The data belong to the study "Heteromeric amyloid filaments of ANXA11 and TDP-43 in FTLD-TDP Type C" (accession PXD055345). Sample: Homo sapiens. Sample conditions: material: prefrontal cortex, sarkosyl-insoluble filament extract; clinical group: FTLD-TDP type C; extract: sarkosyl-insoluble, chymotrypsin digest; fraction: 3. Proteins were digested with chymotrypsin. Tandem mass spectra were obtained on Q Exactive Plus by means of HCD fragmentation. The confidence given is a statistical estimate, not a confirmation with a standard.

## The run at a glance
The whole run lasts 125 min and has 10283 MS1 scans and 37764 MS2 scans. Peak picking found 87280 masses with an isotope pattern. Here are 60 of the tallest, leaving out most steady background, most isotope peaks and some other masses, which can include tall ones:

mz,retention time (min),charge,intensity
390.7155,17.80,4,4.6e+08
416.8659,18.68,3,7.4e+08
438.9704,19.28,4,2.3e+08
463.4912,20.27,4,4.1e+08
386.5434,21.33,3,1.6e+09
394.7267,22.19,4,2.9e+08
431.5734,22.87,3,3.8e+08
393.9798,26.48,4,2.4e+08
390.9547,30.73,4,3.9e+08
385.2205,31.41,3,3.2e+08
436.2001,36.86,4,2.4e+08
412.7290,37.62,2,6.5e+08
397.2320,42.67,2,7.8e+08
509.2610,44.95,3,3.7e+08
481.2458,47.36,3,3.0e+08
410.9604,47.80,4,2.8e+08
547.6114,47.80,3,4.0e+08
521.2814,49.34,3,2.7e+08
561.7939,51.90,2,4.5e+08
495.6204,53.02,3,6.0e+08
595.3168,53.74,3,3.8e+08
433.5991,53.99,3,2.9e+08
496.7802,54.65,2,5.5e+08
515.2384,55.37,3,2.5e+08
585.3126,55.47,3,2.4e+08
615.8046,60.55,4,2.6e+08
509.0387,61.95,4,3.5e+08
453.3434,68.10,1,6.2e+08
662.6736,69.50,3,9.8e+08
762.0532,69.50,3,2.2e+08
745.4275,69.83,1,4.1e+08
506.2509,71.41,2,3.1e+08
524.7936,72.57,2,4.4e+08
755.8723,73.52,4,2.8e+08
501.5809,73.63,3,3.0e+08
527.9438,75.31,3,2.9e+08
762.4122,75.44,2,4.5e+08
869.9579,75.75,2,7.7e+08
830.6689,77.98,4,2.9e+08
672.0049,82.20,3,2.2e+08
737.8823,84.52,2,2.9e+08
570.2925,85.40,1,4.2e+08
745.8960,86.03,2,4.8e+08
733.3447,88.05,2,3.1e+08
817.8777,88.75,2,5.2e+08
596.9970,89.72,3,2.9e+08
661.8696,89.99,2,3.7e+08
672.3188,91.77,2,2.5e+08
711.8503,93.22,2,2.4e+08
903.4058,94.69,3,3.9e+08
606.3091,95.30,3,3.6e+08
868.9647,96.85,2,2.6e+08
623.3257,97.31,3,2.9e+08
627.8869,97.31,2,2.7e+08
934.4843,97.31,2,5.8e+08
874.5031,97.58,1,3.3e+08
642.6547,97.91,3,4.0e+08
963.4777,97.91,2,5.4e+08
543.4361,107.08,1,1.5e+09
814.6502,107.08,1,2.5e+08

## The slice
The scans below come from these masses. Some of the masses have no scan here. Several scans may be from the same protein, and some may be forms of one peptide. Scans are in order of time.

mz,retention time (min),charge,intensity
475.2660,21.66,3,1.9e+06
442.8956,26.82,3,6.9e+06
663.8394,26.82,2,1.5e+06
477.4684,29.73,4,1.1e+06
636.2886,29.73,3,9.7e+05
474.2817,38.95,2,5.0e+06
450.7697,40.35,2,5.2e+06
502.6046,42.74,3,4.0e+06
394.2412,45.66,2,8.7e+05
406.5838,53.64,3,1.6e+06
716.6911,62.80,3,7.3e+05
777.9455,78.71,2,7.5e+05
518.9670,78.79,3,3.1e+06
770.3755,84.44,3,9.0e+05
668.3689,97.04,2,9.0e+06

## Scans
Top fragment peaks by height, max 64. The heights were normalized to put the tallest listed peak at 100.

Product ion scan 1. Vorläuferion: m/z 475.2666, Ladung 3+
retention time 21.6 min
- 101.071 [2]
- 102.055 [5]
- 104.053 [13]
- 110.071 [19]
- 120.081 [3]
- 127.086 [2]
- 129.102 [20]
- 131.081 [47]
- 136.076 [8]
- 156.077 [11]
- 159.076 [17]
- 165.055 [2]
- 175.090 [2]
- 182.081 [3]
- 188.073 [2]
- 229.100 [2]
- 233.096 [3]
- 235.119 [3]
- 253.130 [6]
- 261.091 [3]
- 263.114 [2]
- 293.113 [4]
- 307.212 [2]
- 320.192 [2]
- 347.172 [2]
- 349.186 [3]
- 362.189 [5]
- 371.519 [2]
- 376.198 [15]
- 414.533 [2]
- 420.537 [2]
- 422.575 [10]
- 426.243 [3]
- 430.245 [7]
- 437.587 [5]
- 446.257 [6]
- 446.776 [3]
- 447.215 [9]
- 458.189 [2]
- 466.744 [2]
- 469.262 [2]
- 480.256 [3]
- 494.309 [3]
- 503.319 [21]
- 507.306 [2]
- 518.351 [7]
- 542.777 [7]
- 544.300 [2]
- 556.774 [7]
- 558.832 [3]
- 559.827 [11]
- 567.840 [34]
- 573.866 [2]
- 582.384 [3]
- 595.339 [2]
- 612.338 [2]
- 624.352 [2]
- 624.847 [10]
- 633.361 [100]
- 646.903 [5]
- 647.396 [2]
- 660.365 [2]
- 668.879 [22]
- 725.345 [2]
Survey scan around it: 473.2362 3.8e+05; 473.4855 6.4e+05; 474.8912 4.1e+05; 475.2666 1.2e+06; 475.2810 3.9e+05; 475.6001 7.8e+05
Ions assigned:
480.256: y4+
446.776: y7++
503.319: y8++
567.840: y9++
633.361: y10++
422.575: y10+++
668.879: y11++
446.257: y11+++
159.076: b2+
494.309: y8-H2O++
558.832: y9-H2O++
624.352: y10-H2O++
624.847: y10-NH3++
660.365: y11-NH3++
131.081: a2+
469.262: precursor-H2O+++
233.096: internal ME-CO
261.091: internal ME
102.055: imm. E
104.053: imm. M
120.081: imm. F
Sequences that fit:
- SAMEIRKKARSF | 99%
Protein: Isoleucine--tRNA ligase, mitochondrial (IARS2, Q9NSE4)

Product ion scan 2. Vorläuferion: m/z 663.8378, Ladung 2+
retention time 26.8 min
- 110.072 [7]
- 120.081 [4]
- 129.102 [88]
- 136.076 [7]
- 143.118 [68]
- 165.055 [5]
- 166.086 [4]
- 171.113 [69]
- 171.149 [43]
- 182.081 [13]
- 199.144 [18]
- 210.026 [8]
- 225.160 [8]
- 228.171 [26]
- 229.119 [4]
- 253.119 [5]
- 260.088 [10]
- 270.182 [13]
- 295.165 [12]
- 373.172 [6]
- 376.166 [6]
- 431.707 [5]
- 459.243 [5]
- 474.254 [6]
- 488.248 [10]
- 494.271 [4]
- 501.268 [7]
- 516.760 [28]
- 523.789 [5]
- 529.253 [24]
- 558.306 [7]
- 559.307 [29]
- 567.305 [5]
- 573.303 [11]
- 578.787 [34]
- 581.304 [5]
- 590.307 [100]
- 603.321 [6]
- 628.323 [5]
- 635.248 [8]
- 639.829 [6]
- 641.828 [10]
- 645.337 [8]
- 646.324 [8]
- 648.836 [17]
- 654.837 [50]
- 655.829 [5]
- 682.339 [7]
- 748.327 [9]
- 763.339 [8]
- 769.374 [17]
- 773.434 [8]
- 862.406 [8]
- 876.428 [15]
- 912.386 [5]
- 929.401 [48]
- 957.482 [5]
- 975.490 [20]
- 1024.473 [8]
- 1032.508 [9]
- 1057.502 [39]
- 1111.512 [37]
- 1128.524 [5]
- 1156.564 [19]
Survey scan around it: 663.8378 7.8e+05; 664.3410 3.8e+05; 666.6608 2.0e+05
Ions assigned:
182.081: y1+
295.165: y2+
682.339: y6+
769.374: y7+
929.401: y8+
1057.502: y9+
529.253: y9++
1156.564: y10+
578.787: y10++
628.323: y11++
171.113: b2+
270.182: b3+
558.306: b5+
645.337: b6+
773.434: b7+
459.243: b9++
1032.508: b10+
516.760: b10++
573.303: b11++
912.386: y8-NH3+
143.118: a2+
654.837: precursor-H2O++
171.149: internal VV-CO
199.144: internal VV
228.171: internal VK
229.119: internal DL
260.088: internal SGD
373.172: internal SGDL
376.166: internal KC[Carbamidomethyl]S
136.076: imm. Y
Sequences that fit:
- AVVKC[Carbamidomethyl]SKSGDLY | 99%
Protein: Isoleucine--tRNA ligase, mitochondrial (IARS2, Q9NSE4)

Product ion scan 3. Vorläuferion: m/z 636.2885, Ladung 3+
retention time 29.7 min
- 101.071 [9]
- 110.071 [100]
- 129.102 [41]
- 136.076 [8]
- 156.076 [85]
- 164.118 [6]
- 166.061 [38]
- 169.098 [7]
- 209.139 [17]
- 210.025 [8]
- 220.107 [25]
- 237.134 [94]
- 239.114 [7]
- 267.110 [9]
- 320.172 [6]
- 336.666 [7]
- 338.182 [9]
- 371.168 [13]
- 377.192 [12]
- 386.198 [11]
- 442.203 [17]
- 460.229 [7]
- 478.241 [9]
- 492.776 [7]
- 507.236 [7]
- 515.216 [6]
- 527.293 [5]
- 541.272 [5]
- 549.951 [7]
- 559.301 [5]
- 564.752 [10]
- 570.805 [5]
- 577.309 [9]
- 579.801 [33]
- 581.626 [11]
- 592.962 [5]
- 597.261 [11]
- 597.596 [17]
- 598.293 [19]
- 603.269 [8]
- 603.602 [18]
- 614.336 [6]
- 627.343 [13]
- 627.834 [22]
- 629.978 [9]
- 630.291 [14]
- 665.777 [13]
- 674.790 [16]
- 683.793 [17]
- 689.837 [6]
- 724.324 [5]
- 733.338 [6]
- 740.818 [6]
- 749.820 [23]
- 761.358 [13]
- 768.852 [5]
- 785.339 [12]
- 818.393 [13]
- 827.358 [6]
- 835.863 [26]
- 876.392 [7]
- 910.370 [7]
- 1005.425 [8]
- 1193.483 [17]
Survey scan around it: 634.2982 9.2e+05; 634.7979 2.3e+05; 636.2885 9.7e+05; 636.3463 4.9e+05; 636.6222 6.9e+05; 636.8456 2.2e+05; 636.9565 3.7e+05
Ions assigned:
156.076: y1+
371.168: y3+
442.203: y4+
541.272: y5+
598.293: y6+
761.358: y7+
876.392: y8+
1005.425: y9+
1193.483: y11+
665.777: y12++
749.820: y14++
785.339: y15++
835.863: y16++
603.269: y17+++
237.134: b2+
338.182: b3+
577.309: b6+
386.198: b8++
683.793: b13++
768.852: b15++
267.110: y2-NH3+
740.818: y14-H2O++
827.358: y16-NH3++
320.172: b3-H2O+
559.301: b6-H2O+
377.192: b8-H2O++
507.236: b10-H2O++
564.752: b11-H2O++
674.790: b13-H2O++
724.324: b14-H2O++
209.139: a2+
630.291: precursor-H2O+++
169.098: internal AP
239.114: internal HT
101.071: imm. Q
110.071: imm. H
136.076: imm. Y
Sequences that fit:
- VHTAPAHGMEDYGVASQH | 99%
Protein: Isoleucine--tRNA ligase, mitochondrial (IARS2, Q9NSE4)

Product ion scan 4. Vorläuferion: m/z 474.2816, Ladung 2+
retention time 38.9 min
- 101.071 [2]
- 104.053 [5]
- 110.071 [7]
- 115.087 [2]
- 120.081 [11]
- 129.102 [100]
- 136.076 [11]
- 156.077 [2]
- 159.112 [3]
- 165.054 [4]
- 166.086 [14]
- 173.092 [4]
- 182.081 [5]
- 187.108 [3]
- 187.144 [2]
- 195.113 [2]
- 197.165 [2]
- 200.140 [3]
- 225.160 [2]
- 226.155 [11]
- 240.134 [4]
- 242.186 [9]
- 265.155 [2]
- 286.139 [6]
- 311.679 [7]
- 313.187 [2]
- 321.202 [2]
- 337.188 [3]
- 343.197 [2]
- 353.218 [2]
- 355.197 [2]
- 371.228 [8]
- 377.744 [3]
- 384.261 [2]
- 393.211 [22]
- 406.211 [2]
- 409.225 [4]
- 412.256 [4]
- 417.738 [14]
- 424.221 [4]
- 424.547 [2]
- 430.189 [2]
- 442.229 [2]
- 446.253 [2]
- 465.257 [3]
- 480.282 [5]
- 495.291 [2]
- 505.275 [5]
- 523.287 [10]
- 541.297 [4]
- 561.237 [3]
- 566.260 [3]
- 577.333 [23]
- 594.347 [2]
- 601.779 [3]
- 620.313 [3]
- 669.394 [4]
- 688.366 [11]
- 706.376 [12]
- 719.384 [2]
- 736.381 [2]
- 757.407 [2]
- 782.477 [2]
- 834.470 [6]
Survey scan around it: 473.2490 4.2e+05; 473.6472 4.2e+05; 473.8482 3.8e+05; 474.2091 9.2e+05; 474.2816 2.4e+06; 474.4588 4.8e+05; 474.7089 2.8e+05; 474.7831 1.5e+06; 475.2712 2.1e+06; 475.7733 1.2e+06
Ions assigned:
166.086: y1+
265.155: y2+
480.282: y4+
577.333: y5+
706.376: y6+
834.470: y7+
417.738: y7++
242.186: b2+
371.228: b3+
782.477: b7+
688.366: y6-H2O+
409.225: y7-NH3++
225.160: b2-NH3+
353.218: b3-H2O+
313.187: internal PKS
337.188: internal KEP-H2O
355.197: internal KEP
412.256: internal PKSV
442.229: internal EPKS
120.081: imm. F
Sequences that fit:
- IKEPKSVF | 98%
Protein: Isoleucine--tRNA ligase, mitochondrial (IARS2, Q9NSE4)

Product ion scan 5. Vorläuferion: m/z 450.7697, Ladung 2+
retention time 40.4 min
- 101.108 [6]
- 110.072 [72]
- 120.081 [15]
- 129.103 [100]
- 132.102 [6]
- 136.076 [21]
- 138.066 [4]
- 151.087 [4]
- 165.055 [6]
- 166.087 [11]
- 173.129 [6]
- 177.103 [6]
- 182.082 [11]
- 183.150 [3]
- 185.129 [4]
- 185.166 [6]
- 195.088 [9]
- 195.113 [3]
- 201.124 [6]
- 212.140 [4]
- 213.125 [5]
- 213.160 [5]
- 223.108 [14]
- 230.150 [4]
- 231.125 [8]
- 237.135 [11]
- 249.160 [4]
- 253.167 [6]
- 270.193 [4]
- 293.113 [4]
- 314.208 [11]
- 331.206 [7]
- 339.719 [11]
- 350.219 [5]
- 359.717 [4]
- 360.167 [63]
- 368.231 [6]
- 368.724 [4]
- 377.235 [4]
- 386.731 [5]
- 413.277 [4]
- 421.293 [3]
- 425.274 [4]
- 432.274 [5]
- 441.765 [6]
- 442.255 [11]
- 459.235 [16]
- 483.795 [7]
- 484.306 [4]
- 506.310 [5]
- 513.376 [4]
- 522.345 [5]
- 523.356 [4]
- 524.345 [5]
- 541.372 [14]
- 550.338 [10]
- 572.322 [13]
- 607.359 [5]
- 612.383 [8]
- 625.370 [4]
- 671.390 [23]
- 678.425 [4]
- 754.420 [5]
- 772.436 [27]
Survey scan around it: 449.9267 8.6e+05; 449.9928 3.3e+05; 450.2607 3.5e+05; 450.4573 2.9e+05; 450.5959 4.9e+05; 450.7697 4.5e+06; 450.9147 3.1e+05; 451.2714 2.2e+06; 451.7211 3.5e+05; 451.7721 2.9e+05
Ions assigned:
166.087: y1+
223.108: y2+
360.167: y3+
459.235: y4+
572.322: y5+
671.390: y6+
772.436: y7+
230.150: b2+
541.372: b5+
678.425: b6+
339.719: b6++
368.231: b7++
754.420: y7-H2O+
212.140: b2-H2O+
213.125: b2-NH3+
425.274: b4-NH3+
523.356: b5-H2O+
524.345: b5-NH3+
331.206: b6-NH3++
359.717: b7-NH3++
101.108: a1+
513.376: a5+
441.765: precursor-H2O++
442.255: precursor-NH3++
173.129: internal TV-CO
185.166: internal VI-CO
195.088: internal HG
201.124: internal TV
213.160: internal VI
237.135: internal VH
314.208: internal TVI
350.219: internal IVH
413.277: internal TVIV
110.072: imm. H
120.081: imm. F
Sequences that fit:
- KTVIVHGF | 99%
Protein: Isoleucine--tRNA ligase, mitochondrial (IARS2, Q9NSE4)

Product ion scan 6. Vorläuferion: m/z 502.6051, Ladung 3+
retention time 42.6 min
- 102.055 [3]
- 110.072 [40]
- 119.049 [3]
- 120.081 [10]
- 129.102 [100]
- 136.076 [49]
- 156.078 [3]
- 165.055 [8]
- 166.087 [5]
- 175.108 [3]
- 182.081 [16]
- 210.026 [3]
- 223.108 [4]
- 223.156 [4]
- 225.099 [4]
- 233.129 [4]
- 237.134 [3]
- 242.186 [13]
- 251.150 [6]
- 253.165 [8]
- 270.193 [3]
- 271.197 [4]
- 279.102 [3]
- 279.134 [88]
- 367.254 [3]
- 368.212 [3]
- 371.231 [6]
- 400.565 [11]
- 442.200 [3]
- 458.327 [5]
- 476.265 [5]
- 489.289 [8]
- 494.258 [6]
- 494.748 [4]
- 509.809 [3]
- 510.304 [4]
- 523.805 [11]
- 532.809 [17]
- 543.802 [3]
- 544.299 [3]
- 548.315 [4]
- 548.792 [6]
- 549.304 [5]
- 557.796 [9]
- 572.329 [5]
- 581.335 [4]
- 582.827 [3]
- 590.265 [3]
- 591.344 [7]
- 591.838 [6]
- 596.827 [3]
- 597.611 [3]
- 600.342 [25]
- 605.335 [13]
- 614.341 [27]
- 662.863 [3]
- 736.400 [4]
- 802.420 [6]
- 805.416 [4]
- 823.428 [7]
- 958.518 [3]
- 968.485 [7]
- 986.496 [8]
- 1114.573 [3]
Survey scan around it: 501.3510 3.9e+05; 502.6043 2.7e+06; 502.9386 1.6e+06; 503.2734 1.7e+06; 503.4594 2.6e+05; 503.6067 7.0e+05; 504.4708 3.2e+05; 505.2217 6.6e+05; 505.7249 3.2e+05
Ions assigned:
182.081: y1+
279.134: y2+
442.200: y3+
242.186: b2+
371.231: b3+
489.289: b8++
532.809: b9++
614.341: b10++
662.863: b11++
523.805: b9-H2O++
605.335: b10-H2O++
225.099: internal HS
237.134: internal VH
102.055: imm. E
110.072: imm. H
136.076: imm. Y
Sequences that fit:
- LKEEKLVHSYPY | 99%
Protein: Isoleucine--tRNA ligase, mitochondrial (IARS2, Q9NSE4)

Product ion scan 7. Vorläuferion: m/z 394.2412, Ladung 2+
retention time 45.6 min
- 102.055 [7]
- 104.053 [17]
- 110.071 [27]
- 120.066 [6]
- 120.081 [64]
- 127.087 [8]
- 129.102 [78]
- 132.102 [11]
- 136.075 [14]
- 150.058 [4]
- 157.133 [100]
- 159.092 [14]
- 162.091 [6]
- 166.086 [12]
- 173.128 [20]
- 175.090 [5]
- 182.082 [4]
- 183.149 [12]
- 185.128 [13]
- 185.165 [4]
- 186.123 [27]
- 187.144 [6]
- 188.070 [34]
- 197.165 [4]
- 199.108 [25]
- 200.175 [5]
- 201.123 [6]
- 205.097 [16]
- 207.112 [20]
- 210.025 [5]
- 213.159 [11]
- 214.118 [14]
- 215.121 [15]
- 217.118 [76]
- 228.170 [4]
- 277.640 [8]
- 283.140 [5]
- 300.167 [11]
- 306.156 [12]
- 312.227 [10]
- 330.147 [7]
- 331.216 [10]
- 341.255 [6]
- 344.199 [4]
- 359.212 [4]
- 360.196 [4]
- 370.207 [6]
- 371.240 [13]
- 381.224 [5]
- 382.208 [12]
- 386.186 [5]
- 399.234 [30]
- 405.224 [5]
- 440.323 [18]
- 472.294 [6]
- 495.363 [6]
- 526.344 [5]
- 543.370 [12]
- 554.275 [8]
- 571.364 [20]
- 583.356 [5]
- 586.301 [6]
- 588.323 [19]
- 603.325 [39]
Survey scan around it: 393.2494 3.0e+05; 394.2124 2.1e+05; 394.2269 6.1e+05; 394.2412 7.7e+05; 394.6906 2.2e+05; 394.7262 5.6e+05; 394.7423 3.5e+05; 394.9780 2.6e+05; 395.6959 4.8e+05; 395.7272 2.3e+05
Ions assigned:
120.066: y1+
217.118: y2+
228.170: b2+
341.255: b3+
440.323: b4+
571.364: b5+
102.055: y1-H2O+
199.108: y2-H2O+
330.147: y3-H2O+
200.175: a2+
543.370: a5+
104.053: imm. M
Sequences that fit:
- KVIVMPT | 99%
Protein: Isoleucine--tRNA ligase, mitochondrial (IARS2, Q9NSE4)

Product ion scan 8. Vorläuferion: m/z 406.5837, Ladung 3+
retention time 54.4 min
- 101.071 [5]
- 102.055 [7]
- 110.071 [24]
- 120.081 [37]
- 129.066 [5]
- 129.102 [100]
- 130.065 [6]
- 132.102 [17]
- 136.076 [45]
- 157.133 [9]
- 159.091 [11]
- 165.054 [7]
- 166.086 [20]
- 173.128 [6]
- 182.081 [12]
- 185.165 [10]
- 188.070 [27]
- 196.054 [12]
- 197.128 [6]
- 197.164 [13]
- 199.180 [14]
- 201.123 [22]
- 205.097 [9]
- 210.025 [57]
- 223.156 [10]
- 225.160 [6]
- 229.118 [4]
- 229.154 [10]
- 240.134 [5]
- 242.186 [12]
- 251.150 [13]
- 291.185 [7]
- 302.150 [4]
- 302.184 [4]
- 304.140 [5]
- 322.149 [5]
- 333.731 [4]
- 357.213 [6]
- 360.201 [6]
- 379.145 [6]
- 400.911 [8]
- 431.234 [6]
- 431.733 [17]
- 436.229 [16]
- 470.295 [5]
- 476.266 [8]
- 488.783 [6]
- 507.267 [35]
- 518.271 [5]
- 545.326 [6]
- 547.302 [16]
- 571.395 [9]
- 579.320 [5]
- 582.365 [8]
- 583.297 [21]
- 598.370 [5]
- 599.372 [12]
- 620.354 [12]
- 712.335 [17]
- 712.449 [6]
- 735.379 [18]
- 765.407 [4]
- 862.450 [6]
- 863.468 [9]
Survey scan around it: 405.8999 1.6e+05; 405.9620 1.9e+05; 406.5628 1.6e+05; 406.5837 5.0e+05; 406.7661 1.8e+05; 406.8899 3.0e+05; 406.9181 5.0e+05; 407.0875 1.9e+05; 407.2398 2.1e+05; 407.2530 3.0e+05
Ions assigned:
166.086: y1+
436.229: y3+
507.267: y4+
620.354: y5+
735.379: y6+
863.468: y7+
488.783: y8++
545.326: y9++
242.186: b2+
225.160: b2-NH3+
291.185: b5-NH3++
400.911: precursor-NH3+++
357.213: internal LKD
470.295: internal ILKD
120.081: imm. F
Sequences that fit:
- KILKDIANRF | 99%
Protein: Isoleucine--tRNA ligase, mitochondrial (IARS2, Q9NSE4)

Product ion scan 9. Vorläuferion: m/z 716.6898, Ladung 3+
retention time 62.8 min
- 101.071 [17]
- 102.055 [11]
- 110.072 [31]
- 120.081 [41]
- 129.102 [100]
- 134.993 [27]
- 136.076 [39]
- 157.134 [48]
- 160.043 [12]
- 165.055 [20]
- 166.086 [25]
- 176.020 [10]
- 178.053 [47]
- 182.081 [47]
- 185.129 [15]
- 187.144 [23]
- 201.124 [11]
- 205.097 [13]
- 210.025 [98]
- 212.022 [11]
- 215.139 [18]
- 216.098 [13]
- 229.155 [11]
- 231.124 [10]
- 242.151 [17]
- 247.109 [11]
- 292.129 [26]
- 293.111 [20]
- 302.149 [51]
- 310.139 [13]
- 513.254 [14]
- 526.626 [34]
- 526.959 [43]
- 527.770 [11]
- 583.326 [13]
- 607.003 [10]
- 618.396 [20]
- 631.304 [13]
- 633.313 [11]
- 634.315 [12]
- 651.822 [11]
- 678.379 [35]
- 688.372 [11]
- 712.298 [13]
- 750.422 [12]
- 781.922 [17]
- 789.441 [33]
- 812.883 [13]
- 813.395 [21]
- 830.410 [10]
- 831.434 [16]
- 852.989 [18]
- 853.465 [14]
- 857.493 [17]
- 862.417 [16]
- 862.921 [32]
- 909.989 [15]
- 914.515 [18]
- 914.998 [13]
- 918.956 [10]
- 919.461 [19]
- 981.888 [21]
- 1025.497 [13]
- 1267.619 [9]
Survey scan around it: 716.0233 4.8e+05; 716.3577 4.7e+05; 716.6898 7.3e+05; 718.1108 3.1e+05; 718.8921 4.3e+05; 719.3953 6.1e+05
Ions assigned:
166.086: y1+
583.326: b5+
1025.497: b9+
513.254: b9++
1267.619: b11+
634.315: b11++
205.097: y2-H2O+
101.071: imm. Q
102.055: imm. E
120.081: imm. F
Sequences that fit:
- LGRQQPDTELEIQQKC[Carbamidomethyl]GF at M+1 | 60%
Protein: Isoleucine--tRNA ligase, mitochondrial (IARS2, Q9NSE4), if the peptide is right

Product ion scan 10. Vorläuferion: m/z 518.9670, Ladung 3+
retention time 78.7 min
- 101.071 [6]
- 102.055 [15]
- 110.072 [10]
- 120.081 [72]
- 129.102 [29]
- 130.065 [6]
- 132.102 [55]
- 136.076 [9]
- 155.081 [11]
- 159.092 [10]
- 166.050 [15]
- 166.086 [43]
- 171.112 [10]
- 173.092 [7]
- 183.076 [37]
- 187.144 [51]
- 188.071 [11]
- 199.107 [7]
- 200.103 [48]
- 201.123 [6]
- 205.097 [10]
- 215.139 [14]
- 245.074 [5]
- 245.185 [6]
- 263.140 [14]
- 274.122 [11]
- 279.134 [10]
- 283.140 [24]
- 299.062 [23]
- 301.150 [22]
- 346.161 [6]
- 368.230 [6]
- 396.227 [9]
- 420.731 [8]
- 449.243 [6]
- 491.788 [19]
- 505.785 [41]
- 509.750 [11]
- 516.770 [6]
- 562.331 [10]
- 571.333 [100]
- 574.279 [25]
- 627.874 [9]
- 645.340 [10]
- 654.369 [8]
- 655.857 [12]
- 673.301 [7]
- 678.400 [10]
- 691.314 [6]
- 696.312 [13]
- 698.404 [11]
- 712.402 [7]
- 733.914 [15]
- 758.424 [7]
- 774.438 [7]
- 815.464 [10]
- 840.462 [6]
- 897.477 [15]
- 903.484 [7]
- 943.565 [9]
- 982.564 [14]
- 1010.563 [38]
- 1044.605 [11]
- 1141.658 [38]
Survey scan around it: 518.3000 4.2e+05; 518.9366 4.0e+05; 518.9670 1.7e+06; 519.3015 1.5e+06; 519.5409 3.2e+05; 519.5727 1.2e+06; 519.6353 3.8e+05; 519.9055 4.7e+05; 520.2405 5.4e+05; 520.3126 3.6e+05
Ions assigned:
132.102: y1+
245.185: y2+
815.464: y7+
943.565: y8+
1044.605: y9+
1141.658: y10+
571.333: y10++
627.874: y11++
678.400: y12++
200.103: b2+
301.150: b3+
655.857: b12++
712.402: b13++
562.331: y10-H2O++
733.914: y13-NH3++
183.076: b2-NH3+
283.140: b3-H2O+
396.227: b4-H2O+
101.071: imm. Q
102.055: imm. E
Sequences that fit:
- AQTIPTKDRLEGLL | 99%
Protein: Methylglutaconyl-CoA hydratase, mitochondrial (AUH, Q13825)

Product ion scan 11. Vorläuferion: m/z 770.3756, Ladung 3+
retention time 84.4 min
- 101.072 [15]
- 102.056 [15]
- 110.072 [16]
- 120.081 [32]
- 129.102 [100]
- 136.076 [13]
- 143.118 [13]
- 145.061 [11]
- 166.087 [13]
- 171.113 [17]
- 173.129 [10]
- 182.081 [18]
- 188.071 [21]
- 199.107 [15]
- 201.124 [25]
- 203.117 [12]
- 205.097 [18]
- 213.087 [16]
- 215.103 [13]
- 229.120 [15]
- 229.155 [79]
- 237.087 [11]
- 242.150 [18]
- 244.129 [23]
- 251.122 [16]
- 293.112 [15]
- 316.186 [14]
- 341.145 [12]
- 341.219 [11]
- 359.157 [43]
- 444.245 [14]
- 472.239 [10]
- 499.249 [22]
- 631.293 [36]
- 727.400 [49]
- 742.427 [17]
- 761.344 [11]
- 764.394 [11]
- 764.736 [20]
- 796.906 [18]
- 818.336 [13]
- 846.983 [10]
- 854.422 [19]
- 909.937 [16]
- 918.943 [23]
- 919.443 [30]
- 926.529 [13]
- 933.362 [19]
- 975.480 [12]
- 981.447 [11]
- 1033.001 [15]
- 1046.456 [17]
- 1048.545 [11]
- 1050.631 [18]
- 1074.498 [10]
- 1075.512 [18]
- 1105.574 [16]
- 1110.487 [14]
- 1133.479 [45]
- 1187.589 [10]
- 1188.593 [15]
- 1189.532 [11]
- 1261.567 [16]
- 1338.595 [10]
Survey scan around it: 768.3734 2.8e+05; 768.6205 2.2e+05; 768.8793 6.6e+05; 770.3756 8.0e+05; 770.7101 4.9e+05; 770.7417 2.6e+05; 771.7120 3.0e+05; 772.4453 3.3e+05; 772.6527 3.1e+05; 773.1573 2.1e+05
Ions assigned:
229.155: y2+
316.186: y3+
727.400: y7+
1050.631: y10+
796.906: y15++
854.422: y16++
918.943: y17++
975.480: y18++
1033.001: y19++
145.061: b2+
244.129: b3+
359.157: b4+
472.239: b5+
909.937: y17-H2O++
341.145: b4-H2O+
444.245: a5+
499.249: internal PDKAS
102.056: imm. E
110.072: imm. H
919.443: y17++ 13C
Sequences that fit:
- SGVDLEN[Deamidated]GTC[Carbamidomethyl]SHPLIPDKASPL at M+1 | 90%
Protein: Isoleucine--tRNA ligase, mitochondrial (IARS2, Q9NSE4)

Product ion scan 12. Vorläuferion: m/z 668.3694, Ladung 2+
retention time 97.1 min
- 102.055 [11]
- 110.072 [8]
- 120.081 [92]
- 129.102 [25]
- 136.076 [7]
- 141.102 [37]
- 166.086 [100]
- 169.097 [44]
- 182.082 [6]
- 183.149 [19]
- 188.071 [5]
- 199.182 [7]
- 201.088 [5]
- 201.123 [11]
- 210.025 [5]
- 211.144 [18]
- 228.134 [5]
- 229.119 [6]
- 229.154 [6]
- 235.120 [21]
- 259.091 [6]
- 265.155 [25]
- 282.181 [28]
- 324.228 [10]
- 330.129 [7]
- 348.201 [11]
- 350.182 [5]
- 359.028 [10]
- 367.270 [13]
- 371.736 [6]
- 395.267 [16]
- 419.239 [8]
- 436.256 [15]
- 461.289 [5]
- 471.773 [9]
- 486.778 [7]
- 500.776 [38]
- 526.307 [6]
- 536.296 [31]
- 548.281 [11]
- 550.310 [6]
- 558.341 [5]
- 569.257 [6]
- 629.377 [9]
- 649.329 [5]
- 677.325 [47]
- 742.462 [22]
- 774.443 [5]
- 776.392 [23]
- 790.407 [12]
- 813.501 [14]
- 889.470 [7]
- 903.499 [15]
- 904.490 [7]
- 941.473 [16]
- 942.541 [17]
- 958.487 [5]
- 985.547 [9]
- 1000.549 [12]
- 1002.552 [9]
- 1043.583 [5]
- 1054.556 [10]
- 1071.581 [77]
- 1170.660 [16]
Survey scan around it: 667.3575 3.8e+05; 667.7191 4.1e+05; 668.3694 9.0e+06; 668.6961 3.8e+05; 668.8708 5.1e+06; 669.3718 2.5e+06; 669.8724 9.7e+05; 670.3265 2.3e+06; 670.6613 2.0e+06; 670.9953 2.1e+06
Ions assigned:
166.086: y1+
265.155: y2+
941.473: y8+
1054.556: y9+
169.097: b2+
282.181: b3+
395.267: b4+
629.377: b6+
742.462: b7+
371.736: b7++
813.501: b8+
942.541: b9+
471.773: b9++
1071.581: b10+
536.296: b10++
1170.660: b11+
141.102: a2+
367.270: a4+
1043.583: a10+
183.149: internal PI-CO
201.088: internal AE
201.123: internal EV-CO
211.144: internal PI
229.119: internal EV
235.120: internal PH
259.091: internal EE
324.228: internal PIL
330.129: internal AEE
348.201: internal LPH
419.239: internal PHLA
461.289: internal ILPH
548.281: internal PHLAE
558.341: internal PILPH
677.325: internal PHLAEE
102.055: imm. E
110.072: imm. H
120.081: imm. F
Sequences that fit:
- APILPHLAEEVF | 99%
Protein: Isoleucine--tRNA ligase, mitochondrial (IARS2, Q9NSE4)

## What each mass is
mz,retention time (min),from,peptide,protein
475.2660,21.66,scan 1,SAMEIRKKARSF,IARS2
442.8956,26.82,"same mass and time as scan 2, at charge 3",AVVKC[Carbamidomethyl]SKSGDLY,IARS2
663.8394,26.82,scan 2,AVVKC[Carbamidomethyl]SKSGDLY,IARS2
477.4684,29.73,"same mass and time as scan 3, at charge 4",VHTAPAHGMEDYGVASQH,IARS2
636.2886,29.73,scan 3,VHTAPAHGMEDYGVASQH,IARS2
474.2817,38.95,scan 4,IKEPKSVF,IARS2
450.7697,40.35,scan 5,KTVIVHGF,IARS2
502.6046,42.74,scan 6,LKEEKLVHSYPY,IARS2
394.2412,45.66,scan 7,KVIVMPT,IARS2
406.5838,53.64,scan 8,KILKDIANRF,IARS2
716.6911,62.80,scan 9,LGRQQPDTELEIQQKC[Carbamidomethyl]GF at M+1 (uncertain),"IARS2, if the peptide is right"
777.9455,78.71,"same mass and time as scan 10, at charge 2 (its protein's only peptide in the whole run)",AQTIPTKDRLEGLL,AUH (rests on one peptide)
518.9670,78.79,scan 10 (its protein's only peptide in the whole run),AQTIPTKDRLEGLL,AUH (rests on one peptide)
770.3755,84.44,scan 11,SGVDLEN[Deamidated]GTC[Carbamidomethyl]SHPLIPDKASPL at M+1,IARS2
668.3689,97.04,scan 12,APILPHLAEEVF,IARS2

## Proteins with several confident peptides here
- Scans 1, 2, 3, 4, 5, 6, 7, 8, 11 and 12: 10 peptides of Isoleucine--tRNA ligase, mitochondrial (IARS2, Q9NSE4). These scans cover residues 130-139, 176-187, 319-330, 355-376, 391-408, 454-465, 649-656, 835-846, 852-859 and 976-982 of its 1012 residues. Scan 9 may belong here too.